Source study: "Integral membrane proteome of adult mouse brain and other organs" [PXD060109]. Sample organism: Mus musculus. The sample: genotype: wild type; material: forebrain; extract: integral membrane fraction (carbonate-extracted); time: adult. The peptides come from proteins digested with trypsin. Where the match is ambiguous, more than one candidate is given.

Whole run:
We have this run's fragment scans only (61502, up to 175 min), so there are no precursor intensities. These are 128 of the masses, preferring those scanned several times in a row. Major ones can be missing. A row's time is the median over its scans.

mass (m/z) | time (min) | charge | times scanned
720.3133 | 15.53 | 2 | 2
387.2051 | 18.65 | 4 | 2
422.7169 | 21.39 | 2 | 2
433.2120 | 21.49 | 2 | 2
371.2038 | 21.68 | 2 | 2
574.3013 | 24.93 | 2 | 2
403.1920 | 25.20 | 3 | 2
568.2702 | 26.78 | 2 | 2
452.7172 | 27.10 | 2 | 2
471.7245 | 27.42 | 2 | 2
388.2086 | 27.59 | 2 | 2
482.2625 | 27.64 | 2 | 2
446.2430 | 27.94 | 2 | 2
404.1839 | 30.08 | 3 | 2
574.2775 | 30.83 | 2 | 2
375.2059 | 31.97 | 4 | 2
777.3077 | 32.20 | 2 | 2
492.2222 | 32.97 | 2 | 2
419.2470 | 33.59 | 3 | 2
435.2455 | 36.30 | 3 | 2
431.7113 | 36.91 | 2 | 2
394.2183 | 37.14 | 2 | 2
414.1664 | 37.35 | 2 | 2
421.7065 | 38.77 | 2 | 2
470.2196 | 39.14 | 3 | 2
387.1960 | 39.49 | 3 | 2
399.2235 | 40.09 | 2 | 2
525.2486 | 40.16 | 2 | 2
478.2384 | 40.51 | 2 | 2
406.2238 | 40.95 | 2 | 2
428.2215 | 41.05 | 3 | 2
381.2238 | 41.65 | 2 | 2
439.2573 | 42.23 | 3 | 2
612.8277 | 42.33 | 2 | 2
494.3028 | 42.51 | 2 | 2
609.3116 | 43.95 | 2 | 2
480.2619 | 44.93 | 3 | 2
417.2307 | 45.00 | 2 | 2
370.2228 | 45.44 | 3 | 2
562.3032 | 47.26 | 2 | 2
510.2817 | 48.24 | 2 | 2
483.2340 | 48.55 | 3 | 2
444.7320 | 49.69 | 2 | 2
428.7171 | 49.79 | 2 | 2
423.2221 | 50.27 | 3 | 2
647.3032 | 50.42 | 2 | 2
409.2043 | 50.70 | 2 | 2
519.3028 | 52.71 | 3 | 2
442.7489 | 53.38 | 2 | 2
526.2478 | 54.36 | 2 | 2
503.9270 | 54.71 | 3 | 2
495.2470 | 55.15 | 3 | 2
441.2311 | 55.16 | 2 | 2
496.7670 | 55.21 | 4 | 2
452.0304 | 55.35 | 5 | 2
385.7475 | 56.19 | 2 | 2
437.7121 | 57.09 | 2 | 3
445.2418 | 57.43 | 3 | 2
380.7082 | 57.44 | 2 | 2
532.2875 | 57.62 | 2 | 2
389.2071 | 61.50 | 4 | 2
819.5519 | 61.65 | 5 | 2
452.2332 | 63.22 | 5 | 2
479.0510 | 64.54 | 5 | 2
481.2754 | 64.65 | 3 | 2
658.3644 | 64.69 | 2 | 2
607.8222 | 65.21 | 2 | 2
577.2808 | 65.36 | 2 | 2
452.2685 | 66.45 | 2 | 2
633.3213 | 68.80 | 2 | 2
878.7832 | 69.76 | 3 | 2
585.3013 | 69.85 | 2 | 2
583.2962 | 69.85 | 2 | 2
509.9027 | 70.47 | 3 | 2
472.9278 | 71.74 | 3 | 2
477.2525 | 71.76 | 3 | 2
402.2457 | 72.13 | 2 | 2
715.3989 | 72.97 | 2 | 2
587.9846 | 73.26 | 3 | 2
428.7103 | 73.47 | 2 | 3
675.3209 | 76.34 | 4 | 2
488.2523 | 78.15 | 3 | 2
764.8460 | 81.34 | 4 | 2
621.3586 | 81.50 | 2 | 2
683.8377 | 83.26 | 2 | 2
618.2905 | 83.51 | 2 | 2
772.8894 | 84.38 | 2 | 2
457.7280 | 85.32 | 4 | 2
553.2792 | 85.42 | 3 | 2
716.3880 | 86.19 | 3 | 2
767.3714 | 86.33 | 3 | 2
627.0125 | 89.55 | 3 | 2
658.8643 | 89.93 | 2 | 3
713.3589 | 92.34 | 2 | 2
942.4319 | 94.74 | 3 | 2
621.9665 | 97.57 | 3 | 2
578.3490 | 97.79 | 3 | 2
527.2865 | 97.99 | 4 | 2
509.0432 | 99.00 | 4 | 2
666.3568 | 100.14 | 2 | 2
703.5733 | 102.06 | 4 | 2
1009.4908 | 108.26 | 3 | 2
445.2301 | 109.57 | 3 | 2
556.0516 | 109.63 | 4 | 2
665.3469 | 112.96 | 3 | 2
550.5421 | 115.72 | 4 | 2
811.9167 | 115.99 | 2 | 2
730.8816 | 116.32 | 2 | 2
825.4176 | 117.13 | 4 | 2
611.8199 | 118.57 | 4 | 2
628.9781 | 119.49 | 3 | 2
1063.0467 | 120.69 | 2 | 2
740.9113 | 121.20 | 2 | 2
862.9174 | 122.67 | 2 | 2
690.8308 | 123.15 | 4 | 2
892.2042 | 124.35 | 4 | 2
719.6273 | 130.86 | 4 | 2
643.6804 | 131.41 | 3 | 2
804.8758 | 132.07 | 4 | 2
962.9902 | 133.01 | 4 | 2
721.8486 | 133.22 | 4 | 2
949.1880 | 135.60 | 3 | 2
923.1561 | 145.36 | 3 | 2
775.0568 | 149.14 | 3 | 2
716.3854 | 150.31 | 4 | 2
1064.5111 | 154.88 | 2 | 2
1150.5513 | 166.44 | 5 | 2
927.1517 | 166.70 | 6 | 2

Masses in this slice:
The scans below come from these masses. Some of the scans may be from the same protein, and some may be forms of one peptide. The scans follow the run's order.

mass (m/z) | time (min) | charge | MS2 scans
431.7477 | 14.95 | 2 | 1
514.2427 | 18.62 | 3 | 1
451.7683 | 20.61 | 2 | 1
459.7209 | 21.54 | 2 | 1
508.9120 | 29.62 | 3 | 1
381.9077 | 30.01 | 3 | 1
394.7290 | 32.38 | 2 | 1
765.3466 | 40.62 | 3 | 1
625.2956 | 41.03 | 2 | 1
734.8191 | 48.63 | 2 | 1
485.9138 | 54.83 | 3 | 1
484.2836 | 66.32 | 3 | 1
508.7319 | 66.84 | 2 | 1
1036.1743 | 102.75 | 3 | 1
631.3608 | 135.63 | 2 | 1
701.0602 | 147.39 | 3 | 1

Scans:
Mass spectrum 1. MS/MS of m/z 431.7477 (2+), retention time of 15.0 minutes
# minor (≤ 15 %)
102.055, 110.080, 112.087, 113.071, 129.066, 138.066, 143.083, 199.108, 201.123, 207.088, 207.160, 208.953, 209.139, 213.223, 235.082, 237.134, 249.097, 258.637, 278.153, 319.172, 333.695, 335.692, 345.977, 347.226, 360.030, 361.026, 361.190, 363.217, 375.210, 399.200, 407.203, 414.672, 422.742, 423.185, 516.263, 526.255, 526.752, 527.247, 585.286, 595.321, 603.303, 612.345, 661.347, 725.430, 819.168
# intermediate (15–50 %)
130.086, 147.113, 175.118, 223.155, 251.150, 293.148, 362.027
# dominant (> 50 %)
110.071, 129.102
Marked peaks:
mz,ion
147.113,y1
347.226,y3
612.345,y5
725.430,y6
363.217,y6++
251.150,b2
516.263,b4
258.637,b4++
603.303,b5
129.102,y1-H2O
130.086,y1-NH3
595.321,y5-NH3
585.286,b5-H2O
293.148,b5-H2O++
223.155,a2
422.742,precursor-H2O++
201.123,internal-SI
110.071,imm. H
Possible peptides:
1) HLQHSIK [0.99]

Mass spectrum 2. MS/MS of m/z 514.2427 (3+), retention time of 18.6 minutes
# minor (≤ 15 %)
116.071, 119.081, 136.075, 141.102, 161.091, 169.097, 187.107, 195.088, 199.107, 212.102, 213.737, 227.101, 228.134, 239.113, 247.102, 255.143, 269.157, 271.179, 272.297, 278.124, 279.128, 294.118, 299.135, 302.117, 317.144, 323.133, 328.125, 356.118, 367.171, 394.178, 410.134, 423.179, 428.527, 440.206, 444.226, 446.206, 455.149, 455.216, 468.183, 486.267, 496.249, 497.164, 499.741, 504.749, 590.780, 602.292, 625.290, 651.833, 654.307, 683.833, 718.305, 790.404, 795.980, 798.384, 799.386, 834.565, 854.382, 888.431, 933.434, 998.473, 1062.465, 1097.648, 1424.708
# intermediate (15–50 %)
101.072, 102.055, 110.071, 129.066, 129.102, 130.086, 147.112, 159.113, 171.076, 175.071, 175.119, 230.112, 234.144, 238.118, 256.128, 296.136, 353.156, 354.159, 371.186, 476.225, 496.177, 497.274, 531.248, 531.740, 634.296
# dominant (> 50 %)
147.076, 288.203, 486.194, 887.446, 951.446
Marked peaks:
mz,ion
147.112,y1
234.144,y2
854.382,y7
951.446,y8
476.225,y8++
590.780,y10++
634.296,y11++
683.833,y12++
175.071,b2
129.102,y1-H2O
130.086,y1-NH3
887.446,y8-CH4SO
933.434,y8-H2O
444.226,y8-CH4SO++
1062.465,y9-NH3
531.248,y9-H2O++
531.740,y9-NH3++
602.292,y11-CH4SO++
625.290,y11-H2O++
651.833,y12-CH4SO++
256.128,b3-H2O
147.076,a2
299.135,internal-STQ-H2O
317.144,internal-STQ
718.305,internal-PSM(ox)KEE
101.072,imm. Q
102.055,imm. E
Possible peptides:
1) SSVSTQPSM(ox)KEESK [0.99]

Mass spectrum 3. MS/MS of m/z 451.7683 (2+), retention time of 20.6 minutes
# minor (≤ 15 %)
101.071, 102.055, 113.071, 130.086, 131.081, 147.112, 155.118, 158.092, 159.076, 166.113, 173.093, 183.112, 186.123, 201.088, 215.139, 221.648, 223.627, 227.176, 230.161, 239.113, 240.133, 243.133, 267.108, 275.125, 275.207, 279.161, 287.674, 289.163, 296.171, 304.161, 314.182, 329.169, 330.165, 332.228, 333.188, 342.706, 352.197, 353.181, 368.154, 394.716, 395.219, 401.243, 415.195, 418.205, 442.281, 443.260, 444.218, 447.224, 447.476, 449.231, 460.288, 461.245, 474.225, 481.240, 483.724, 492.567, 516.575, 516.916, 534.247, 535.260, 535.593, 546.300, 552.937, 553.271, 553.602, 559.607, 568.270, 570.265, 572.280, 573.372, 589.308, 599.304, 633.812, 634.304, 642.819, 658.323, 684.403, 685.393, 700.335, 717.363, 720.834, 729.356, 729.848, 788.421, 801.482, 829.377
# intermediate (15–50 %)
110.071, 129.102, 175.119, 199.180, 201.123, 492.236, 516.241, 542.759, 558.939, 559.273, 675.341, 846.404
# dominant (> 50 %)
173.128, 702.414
Marked peaks:
mz,ion
147.112,y1
275.207,y2
332.228,y3
460.288,y4
573.372,y5
702.414,y6
801.482,y7
401.243,y7++
201.123,b2
330.165,b3
129.102,y1-H2O
130.086,y1-NH3
684.403,y6-H2O
685.393,y6-NH3
342.706,y6-H2O++
183.112,b2-H2O
173.128,a2
314.182,internal-QGK
101.071,imm. Q
102.055,imm. E
Possible peptides:
1) TVELQGKK [0.99]
Probable co-eluting peptide: ASLTHEQQQSAR/3 at m/z 452.56, with b2 159.076, y1 175.119, y3 333.188, y4 461.245, y5 589.308, y6 717.363, y7 846.404

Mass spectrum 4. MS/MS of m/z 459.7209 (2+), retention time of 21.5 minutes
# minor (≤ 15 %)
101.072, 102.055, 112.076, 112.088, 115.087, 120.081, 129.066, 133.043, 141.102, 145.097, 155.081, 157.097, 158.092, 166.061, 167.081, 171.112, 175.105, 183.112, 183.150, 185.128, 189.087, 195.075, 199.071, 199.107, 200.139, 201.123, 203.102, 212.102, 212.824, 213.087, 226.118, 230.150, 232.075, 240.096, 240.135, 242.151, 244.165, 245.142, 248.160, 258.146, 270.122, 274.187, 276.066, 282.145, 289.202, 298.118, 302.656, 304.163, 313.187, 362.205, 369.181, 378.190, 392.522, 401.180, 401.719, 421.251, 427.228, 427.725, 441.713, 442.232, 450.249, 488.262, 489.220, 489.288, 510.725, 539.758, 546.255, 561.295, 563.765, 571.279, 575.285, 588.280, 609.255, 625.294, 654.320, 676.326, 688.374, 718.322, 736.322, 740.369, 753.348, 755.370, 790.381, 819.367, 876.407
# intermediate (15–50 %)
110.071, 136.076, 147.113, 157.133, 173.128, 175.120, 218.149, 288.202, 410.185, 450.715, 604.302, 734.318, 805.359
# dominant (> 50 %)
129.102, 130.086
Marked peaks:
mz,ion
147.113,y1
248.160,y2
362.205,y3
734.318,y6
805.359,y7
185.128,b2
129.102,y1-H2O
130.086,y1-NH3
230.150,y2-H2O
442.232,y4-NH3
157.133,a2
450.715,precursor-H2O++
133.043,imm. C(cam)
Possible peptides:
1) LAC(cam)DPNTK [0.95]

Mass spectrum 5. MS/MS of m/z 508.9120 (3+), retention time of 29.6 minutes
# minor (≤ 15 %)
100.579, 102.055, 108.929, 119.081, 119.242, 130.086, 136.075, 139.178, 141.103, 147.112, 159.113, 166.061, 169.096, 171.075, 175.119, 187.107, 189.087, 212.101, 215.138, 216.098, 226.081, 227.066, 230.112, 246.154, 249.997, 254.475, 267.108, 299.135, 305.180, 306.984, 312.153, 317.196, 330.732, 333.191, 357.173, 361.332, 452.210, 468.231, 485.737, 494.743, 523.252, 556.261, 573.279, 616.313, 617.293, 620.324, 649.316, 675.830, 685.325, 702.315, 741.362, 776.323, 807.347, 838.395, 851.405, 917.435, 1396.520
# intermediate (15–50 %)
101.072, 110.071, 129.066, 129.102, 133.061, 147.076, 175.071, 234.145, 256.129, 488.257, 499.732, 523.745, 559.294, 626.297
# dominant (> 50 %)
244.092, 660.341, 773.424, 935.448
Against scan 2, the neutral mass is about 15.99 Da lighter. Shared peaks include that scan's b2, y1 and y2. Moved by the same mass, divided by the ion's charge: that scan's y7 to 838.395, y8 to 935.448, y8++ to 468.231, y11++ to 626.297, y12++ to 675.830.
Marked peaks:
mz,ion
147.112,y1
234.145,y2
620.324,y5
838.395,y7
935.448,y8
468.231,y8++
626.297,y11++
675.830,y12++
175.071,b2
129.102,y1-H2O
130.086,y1-NH3
917.435,y8-H2O
523.252,y9-H2O++
523.745,y9-NH3++
617.293,y11-H2O++
256.129,b3-H2O
147.076,a2
702.315,internal-PSMKEE
101.072,imm. Q
102.055,imm. E
Possible peptides:
1) SSVSTQPSMKEESK [0.99]

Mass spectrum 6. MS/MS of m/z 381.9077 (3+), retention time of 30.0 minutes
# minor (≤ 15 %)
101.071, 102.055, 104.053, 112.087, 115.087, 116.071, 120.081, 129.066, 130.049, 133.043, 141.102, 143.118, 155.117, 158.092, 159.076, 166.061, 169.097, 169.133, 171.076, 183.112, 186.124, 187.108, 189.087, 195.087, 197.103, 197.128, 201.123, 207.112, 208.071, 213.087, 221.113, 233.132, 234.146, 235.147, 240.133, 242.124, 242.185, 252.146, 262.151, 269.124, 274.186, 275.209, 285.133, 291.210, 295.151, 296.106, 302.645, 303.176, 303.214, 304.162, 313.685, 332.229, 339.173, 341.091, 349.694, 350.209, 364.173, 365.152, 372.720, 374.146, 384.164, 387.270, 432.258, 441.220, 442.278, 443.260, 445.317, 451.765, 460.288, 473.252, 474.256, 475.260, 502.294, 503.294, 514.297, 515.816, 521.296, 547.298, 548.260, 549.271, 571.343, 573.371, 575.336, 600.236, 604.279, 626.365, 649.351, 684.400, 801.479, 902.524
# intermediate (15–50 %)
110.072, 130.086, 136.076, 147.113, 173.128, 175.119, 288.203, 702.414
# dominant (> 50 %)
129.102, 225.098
Relative to scan 3, this peptide measures about 241.18 Da heavier. Shared peaks include that scan's y1, y2, y3, y4, y5, y6 and y7. Moved by the same mass: scan 3's b3 to 571.343 (b5 here).
Marked peaks:
mz,ion
147.113,y1
275.209,y2
332.229,y3
460.288,y4
573.371,y5
702.414,y6
801.479,y7
902.524,y8
451.765,y8++
515.816,y9++
242.185,b2
571.343,b5
129.102,y1-H2O
130.086,y1-NH3
442.278,y4-H2O
443.260,y4-NH3
684.400,y6-H2O
101.071,imm. Q
102.055,imm. E
Possible peptides:
1) IKTVELQGKK [0.90]

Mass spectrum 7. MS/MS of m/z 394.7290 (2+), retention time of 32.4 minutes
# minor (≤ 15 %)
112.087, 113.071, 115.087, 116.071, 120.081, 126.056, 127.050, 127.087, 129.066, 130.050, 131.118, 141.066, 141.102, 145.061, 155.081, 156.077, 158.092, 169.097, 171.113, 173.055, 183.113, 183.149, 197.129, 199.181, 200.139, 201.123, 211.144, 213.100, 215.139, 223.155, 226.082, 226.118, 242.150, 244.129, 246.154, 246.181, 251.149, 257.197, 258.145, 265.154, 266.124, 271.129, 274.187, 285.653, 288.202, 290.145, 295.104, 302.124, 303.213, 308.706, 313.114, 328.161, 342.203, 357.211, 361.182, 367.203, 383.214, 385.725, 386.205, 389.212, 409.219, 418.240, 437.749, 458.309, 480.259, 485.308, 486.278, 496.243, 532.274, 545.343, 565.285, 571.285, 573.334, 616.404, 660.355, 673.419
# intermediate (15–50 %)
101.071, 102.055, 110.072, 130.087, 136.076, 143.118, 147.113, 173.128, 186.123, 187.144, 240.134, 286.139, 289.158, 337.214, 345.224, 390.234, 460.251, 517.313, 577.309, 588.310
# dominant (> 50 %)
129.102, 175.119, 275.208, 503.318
Marked peaks:
mz,ion
147.113,y1
275.208,y2
390.234,y3
503.318,y4
616.404,y5
308.706,y5++
673.419,y6
337.214,y6++
173.055,b2
286.139,b3
129.102,y1-H2O
130.087,y1-NH3
257.197,y2-H2O
485.308,y4-H2O
496.243,b5-H2O
145.061,a2
258.145,a3
385.725,precursor-H2O++
342.203,internal-ILD
357.211,internal-LDK
Possible peptides:
1) DGILDKK [0.99]

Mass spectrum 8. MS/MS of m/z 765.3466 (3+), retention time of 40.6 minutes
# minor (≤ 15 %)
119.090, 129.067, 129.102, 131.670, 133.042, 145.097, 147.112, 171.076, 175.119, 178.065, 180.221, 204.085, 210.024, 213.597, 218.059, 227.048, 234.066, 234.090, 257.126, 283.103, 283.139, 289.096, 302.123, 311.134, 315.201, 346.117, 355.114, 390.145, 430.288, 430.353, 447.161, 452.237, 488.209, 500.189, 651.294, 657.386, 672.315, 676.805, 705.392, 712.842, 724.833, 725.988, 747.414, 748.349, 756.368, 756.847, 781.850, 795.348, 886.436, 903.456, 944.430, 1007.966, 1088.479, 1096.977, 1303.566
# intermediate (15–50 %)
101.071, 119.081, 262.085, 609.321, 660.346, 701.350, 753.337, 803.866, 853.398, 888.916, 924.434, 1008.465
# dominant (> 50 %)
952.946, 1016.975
Marked peaks:
mz,ion
175.119,y1
430.288,y3
903.456,y8
452.237,y8++
724.833,y12++
753.337,y13++
803.866,y14++
853.398,y15++
888.916,y16++
924.434,y17++
952.946,y18++
1016.975,y19++
262.085,b2
390.145,b3
447.161,b4
886.436,y8-NH3
1303.566,y11-NH3
795.348,y14-NH3++
944.430,y18-NH3++
1007.966,y19-H2O++
1008.465,y19-NH3++
1088.479,y20-NH3++
500.189,b5-H2O
234.090,a2
129.067,internal-GA
257.126,internal-QQ
289.096,internal-C(cam)Q
346.117,internal-C(cam)QG
101.071,imm. Q
133.042,imm. C(cam)
Possible peptides:
1) TC(cam)QGAAVTGQQC(cam)EGTGEEVRR [0.99]

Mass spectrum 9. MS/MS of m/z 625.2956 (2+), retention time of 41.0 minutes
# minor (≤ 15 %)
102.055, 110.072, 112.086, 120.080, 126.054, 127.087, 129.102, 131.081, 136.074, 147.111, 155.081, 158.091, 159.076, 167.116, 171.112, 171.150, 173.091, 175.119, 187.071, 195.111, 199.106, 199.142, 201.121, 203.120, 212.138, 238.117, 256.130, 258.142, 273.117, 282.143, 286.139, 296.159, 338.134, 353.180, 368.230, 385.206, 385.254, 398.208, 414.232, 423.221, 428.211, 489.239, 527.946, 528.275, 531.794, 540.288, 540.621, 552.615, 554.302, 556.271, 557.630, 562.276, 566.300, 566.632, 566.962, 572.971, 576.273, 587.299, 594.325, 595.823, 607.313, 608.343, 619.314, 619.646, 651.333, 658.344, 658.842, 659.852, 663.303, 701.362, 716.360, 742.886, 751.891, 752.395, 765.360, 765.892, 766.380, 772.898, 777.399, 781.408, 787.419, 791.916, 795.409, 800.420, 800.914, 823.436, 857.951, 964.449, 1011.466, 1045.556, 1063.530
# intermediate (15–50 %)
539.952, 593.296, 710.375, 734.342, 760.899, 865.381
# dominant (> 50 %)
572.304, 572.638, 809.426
Marked peaks:
mz,ion
175.119,y1
489.239,y4
576.273,y5
663.303,y6
734.342,y7
865.381,y8
964.449,y9
187.071,b2
286.139,b3
385.206,b4
158.091,y1-NH3
273.117,y2-NH3
159.076,a2
258.142,a3
102.055,imm. E
112.086,imm. R-NH3
Possible peptides:
1) GEVVMASSAQDR [0.99]

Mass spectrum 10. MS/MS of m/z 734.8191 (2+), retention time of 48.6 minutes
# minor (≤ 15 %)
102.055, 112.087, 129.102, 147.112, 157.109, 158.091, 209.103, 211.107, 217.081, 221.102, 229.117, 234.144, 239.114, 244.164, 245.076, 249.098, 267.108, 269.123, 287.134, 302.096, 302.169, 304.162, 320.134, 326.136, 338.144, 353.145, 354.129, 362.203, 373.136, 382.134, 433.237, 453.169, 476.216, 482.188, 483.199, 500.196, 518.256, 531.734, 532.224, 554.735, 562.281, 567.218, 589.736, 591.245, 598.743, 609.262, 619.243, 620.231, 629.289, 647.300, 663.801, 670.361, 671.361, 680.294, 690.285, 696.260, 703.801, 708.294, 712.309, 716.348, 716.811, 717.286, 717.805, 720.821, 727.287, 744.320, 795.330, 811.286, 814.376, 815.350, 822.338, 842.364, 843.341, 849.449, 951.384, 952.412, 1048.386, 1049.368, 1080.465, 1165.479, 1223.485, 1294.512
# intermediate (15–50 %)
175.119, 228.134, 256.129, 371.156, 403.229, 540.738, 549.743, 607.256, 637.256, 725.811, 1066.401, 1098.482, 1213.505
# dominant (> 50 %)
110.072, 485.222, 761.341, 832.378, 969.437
Marked peaks:
mz,ion
175.119,y1
304.162,y2
403.229,y3
518.256,y4
647.300,y5
761.341,y6
832.378,y7
969.437,y8
485.222,y8++
1098.482,y9
549.743,y9++
1213.505,y10
607.256,y10++
663.801,y11++
256.129,b2
371.156,b3
500.196,b4
637.256,b5
708.294,b6
822.338,b7
951.384,b8
1066.401,b9
1165.479,b10
1294.512,b11
157.109,y1-H2O
158.091,y1-NH3
287.134,y2-NH3
629.289,y5-H2O
744.320,y6-NH3
814.376,y7-H2O
815.350,y7-NH3
952.412,y8-NH3
476.216,y8-H2O++
1080.465,y9-H2O
540.738,y9-H2O++
598.743,y10-NH3++
353.145,b3-H2O
354.129,b3-NH3
482.188,b4-H2O
619.243,b5-H2O
620.231,b5-NH3
690.285,b6-H2O
1048.386,b9-H2O
1049.368,b9-NH3
228.134,a2
609.262,a5
725.811,precursor-H2O++
209.103,internal-HA
217.081,internal-DE-CO
229.117,internal-ID
239.114,internal-EH-CO
245.076,internal-DE
249.098,internal-EH-H2O
267.108,internal-EH
320.134,internal-EHA-H2O
338.144,internal-EHA
382.134,internal-DEH
453.169,internal-DEHA
102.055,imm. E
110.072,imm. H
112.087,imm. R-NH3
Possible peptides:
1) (fo)-NIDEHANEDVER [0.85]

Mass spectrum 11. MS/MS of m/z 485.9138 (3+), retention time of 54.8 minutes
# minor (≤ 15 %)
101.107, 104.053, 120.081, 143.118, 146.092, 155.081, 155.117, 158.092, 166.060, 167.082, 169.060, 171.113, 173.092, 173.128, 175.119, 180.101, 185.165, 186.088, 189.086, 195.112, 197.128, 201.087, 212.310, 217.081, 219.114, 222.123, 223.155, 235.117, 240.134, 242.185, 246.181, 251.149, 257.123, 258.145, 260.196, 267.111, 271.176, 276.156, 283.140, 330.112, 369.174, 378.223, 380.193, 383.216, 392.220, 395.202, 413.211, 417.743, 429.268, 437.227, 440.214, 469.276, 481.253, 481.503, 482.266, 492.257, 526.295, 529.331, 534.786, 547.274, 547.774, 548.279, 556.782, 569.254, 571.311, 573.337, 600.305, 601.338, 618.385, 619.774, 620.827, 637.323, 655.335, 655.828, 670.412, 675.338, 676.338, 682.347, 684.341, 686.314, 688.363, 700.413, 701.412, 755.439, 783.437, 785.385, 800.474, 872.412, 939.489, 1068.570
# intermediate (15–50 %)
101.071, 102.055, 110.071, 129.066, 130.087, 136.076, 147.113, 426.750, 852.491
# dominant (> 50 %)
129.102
Marked peaks:
mz,ion
147.113,y1
260.196,y2
618.385,y6
755.439,y7
378.223,y7++
852.491,y8
426.750,y8++
1068.570,y10
534.786,y10++
600.305,y11++
129.066,b2
257.123,b3
129.102,y1-H2O
130.087,y1-NH3
242.185,y2-H2O
417.743,y8-H2O++
482.266,y9-H2O++
655.335,y12-H2O++
655.828,y12-NH3++
101.071,a2
240.134,internal-SGL-H2O
258.145,internal-SGL
395.202,internal-HSGL
492.257,internal-PHSGL
101.107,imm. K
102.055,imm. E
104.053,imm. M
110.071,imm. H
Possible peptides:
1) AGQMSEPHSGLTLK [0.99]

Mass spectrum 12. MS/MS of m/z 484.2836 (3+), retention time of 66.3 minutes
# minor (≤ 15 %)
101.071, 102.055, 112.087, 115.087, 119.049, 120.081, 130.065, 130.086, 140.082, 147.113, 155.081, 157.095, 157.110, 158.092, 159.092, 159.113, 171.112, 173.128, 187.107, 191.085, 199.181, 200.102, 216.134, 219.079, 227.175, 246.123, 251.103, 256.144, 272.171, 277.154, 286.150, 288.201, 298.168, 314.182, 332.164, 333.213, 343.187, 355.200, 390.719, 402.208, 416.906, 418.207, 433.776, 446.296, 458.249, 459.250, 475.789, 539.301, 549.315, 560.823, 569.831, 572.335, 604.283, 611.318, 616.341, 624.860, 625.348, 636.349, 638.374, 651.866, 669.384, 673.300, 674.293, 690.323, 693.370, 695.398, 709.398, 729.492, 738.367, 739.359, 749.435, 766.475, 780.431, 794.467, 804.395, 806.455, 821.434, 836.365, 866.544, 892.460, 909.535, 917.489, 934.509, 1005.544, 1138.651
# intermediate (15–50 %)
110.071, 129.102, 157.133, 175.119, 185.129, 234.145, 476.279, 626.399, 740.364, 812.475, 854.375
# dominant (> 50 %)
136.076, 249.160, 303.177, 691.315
Marked peaks:
mz,ion
147.113,y1
234.145,y2
333.213,y3
446.296,y4
729.492,y7
866.544,y8
433.776,y8++
1138.651,y12
569.831,y12++
669.384,y14++
185.129,b2
892.460,b10
1005.544,b11
129.102,y1-H2O
130.086,y1-NH3
216.134,y2-H2O
560.823,y12-H2O++
624.860,y13-H2O++
625.348,y13-NH3++
157.133,a2
101.071,imm. Q
110.071,imm. H
Possible peptides:
1) LAQGSGAHGLLIVSK [0.99]
Probable co-eluting peptide: LYSWDQR/2 at m/z 484.24, with y1 175.119, b2 277.154, y2 303.177, y3 418.207, y4 604.283, y5 691.315, y6 854.375

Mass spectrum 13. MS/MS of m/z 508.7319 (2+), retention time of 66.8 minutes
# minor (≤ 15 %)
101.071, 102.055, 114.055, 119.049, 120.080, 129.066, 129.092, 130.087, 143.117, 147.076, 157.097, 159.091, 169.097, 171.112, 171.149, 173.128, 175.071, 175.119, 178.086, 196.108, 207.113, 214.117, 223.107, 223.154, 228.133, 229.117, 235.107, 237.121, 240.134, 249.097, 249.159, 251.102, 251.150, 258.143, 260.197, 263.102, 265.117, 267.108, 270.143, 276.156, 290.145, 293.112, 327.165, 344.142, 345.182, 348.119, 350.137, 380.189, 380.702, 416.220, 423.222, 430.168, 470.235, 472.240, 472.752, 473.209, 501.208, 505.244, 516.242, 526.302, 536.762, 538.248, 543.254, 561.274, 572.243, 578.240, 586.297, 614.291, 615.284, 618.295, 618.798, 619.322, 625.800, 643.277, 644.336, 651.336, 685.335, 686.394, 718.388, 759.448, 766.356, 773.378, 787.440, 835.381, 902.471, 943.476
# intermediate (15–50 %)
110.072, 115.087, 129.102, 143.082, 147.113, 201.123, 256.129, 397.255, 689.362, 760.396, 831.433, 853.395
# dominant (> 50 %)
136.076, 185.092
Marked peaks:
mz,ion
147.113,y1
276.156,y2
423.222,y3
538.248,y4
651.336,y5
766.356,y6
853.395,y7
251.102,b2
129.102,y1-H2O
130.087,y1-NH3
258.143,y2-H2O
835.381,y7-H2O
348.119,b3-H2O
223.107,a2
344.142,internal-DLD
102.055,imm. E
120.080,imm. F
136.076,imm. Y
Possible peptides:
1) YSDLDFEK [0.99]

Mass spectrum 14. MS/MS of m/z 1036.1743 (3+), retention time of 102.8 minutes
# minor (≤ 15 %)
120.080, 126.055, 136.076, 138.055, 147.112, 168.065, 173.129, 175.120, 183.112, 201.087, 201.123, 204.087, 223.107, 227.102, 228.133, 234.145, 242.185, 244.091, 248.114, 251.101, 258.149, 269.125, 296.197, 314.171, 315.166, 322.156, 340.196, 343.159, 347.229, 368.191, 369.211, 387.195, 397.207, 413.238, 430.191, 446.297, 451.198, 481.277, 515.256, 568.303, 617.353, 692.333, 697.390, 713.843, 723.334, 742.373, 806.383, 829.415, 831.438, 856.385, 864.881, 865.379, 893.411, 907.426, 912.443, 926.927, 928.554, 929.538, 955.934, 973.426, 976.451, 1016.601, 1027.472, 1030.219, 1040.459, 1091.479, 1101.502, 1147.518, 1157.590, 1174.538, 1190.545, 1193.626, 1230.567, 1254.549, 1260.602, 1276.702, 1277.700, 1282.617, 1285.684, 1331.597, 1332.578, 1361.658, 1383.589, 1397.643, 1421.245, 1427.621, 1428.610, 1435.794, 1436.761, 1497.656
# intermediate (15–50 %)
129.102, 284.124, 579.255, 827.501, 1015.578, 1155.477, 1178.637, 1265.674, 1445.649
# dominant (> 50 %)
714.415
Marked peaks:
mz,ion
147.112,y1
234.145,y2
347.229,y3
446.297,y4
617.353,y6
714.415,y7
827.501,y8
928.554,y9
1015.578,y10
1178.637,y11
1265.674,y12
1435.794,y14
831.438,y16++
1282.617,y24++
201.123,b2
1230.567,b11
1331.597,b12
1445.649,b13
723.334,b13++
864.881,b16++
129.102,y1-H2O
697.390,y7-NH3
183.112,b2-H2O
296.197,b3-H2O
1427.621,b13-H2O
1428.610,b13-NH3
856.385,b16-NH3++
955.934,b18-H2O++
173.129,a2
223.107,internal-SY-CO
227.102,internal-PE
228.133,internal-LN
251.101,internal-SY
269.125,internal-PGN
284.124,internal-PEG
315.166,internal-SLN
343.159,internal-LND
368.191,internal-PGNV
369.211,internal-TLPG
397.207,internal-PEGL
430.191,internal-SLND
481.277,internal-PGNVI
136.076,imm. Y
865.379,b16++ isotope
Possible peptides:
1) ISLNDDEEEKGTNPEGLSYSTLPGNVISK [0.99]

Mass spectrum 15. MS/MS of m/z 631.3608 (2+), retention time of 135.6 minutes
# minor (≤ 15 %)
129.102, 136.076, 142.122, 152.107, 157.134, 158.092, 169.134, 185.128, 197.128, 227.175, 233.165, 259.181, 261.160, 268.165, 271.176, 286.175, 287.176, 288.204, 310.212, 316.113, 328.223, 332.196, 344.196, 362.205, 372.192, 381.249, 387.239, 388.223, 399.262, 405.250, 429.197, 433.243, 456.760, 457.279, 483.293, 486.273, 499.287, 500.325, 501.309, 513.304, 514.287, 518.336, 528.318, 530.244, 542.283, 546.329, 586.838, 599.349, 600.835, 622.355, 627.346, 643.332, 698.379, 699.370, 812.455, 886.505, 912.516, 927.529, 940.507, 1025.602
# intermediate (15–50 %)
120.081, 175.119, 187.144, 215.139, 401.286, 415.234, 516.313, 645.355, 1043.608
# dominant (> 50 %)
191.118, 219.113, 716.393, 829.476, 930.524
Marked peaks:
mz,ion
175.119,y1
288.204,y2
401.286,y3
516.313,y4
645.355,y5
716.393,y6
829.476,y7
930.524,y8
1043.608,y9
219.113,b2
332.196,b3
433.243,b4
546.329,b5
158.092,y1-NH3
271.176,y2-NH3
499.287,y4-NH3
627.346,y5-H2O
698.379,y6-H2O
699.370,y6-NH3
812.455,y7-NH3
912.516,y8-H2O
456.760,y8-H2O++
1025.602,y9-H2O
513.304,y9-H2O++
586.838,y10-H2O++
415.234,b4-H2O
528.318,b5-H2O
599.349,b6-H2O
191.118,a2
405.250,a4
518.336,a5
622.355,precursor-H2O++
157.134,internal-LA-CO
185.128,internal-LA
187.144,internal-LT-CO
197.128,internal-LT-H2O
215.139,internal-LT
227.175,internal-IL
233.165,internal-FL-CO
261.160,internal-FL
268.165,internal-TLA-H2O
286.175,internal-TLA
310.212,internal-LTL-H2O
316.113,internal-AED
328.223,internal-LTL
344.196,internal-FLT-H2O
362.205,internal-FLT
399.262,internal-LTLA
429.197,internal-LAED
120.081,imm. F
Possible peptides:
1) AFLTLAEDILR [0.99]

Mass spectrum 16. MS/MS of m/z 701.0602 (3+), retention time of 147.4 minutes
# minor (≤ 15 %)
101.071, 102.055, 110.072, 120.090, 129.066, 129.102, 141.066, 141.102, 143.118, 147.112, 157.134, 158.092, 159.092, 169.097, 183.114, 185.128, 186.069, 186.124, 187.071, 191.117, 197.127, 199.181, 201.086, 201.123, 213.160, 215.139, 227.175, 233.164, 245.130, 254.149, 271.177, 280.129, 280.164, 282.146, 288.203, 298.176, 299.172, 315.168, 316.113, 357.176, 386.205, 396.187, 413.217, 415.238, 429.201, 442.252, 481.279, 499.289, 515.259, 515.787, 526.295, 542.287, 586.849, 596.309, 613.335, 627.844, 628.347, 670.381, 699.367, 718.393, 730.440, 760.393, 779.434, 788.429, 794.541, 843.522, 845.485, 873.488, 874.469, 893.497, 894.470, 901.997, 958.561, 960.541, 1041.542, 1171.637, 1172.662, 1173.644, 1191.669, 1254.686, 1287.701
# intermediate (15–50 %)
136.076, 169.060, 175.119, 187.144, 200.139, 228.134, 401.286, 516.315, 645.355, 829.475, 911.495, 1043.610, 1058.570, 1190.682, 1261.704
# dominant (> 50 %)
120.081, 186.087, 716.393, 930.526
Marked peaks:
mz,ion
175.119,y1
288.203,y2
401.286,y3
516.315,y4
645.355,y5
716.393,y6
829.475,y7
415.238,y7++
930.526,y8
1043.610,y9
1190.682,y10
1261.704,y11
788.429,y13++
901.997,y15++
958.561,y16++
186.087,b2
299.172,b3
413.217,b4
526.295,b5
911.495,b8
1058.570,b9
1171.637,b10
499.289,y4-NH3
699.367,y6-NH3
1172.662,y10-H2O
1173.644,y10-NH3
586.849,y10-H2O++
779.434,y13-H2O++
169.060,b2-NH3
282.146,b3-NH3
396.187,b4-NH3
893.497,b8-H2O
894.470,b8-NH3
1041.542,b9-NH3
1254.686,b11-H2O
627.844,b11-H2O++
628.347,b11-NH3++
158.092,a2
271.177,a3
157.134,internal-LA-CO
185.128,internal-LA
187.144,internal-LT-CO
197.127,internal-LT-H2O
199.181,internal-IL-CO
200.139,internal-NI-CO
201.086,internal-AE
215.139,internal-LT
227.175,internal-IL
228.134,internal-NI
315.168,internal-EK(cam)
316.113,internal-AED
357.176,internal-NIE
386.205,internal-EK(cam)A
429.201,internal-LAED
102.055,imm. E
120.081,imm. F
Possible peptides:
1) ANINIEK(cam)AFLTLAEDILR [0.40]
2) ANINIE(cam)KAFLTLAEDILR [0.35]
These differ only in where the modification sits.

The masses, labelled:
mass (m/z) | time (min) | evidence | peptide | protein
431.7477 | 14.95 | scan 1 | HLQHSIK | Adgrb3
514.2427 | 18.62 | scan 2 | SSVSTQPSM(ox)KEESK | Adgrb3
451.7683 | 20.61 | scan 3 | TVELQGKK | Rab10
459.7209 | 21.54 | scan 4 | LAC(cam)DPNTK | Rnf150
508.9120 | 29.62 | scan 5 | SSVSTQPSMKEESK | Adgrb3
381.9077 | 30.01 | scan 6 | IKTVELQGKK | Rab10
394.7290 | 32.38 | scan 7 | DGILDKK | Adgrb3
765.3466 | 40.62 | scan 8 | TC(cam)QGAAVTGQQC(cam)EGTGEEVRR | Adgrb3
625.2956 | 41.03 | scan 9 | GEVVMASSAQDR | Rnf150
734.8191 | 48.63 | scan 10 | (fo)-NIDEHANEDVER | Rab10
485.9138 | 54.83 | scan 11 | AGQMSEPHSGLTLK | Adgrb3
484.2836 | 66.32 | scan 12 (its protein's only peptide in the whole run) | LAQGSGAHGLLIVSK | Sppl2b (rests on one peptide)
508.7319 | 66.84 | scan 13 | YSDLDFEK | Adgrb3 (or a close relative)
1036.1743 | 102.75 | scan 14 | ISLNDDEEEKGTNPEGLSYSTLPGNVISK | Adgrb3
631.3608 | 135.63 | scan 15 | AFLTLAEDILR | Rab10
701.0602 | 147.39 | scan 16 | ANINIEK(cam)AFLTLAEDILR (only a guess) | Rab10, if the peptide is right

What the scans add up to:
- Scans 1, 2, 5, 7, 8, 11, 13 and 14: 7 peptides of Adhesion G protein-coupled receptor B3 (Adgrb3, Q80ZF8). These scans cover residues 481-501, 574-580, 1051-1057, 1062-1075, 1219-1247, 1314-1327 and 1419-1426 of its 1522 residues. 1 of the peptides could also come from a close relative.
- Scans 3, 6, 10 and 15: 4 peptides of Ras-related protein Rab-10 (Rab10, P61027). These scans cover residues 48-57, 106-117 and 162-172 of its 200 residues. Scan 16 may belong here too.
- Scans 4 and 9: 2 peptides of RING finger protein 150 (Rnf150, Q5DTZ6). These scans cover residues 87-106 of its 437 residues.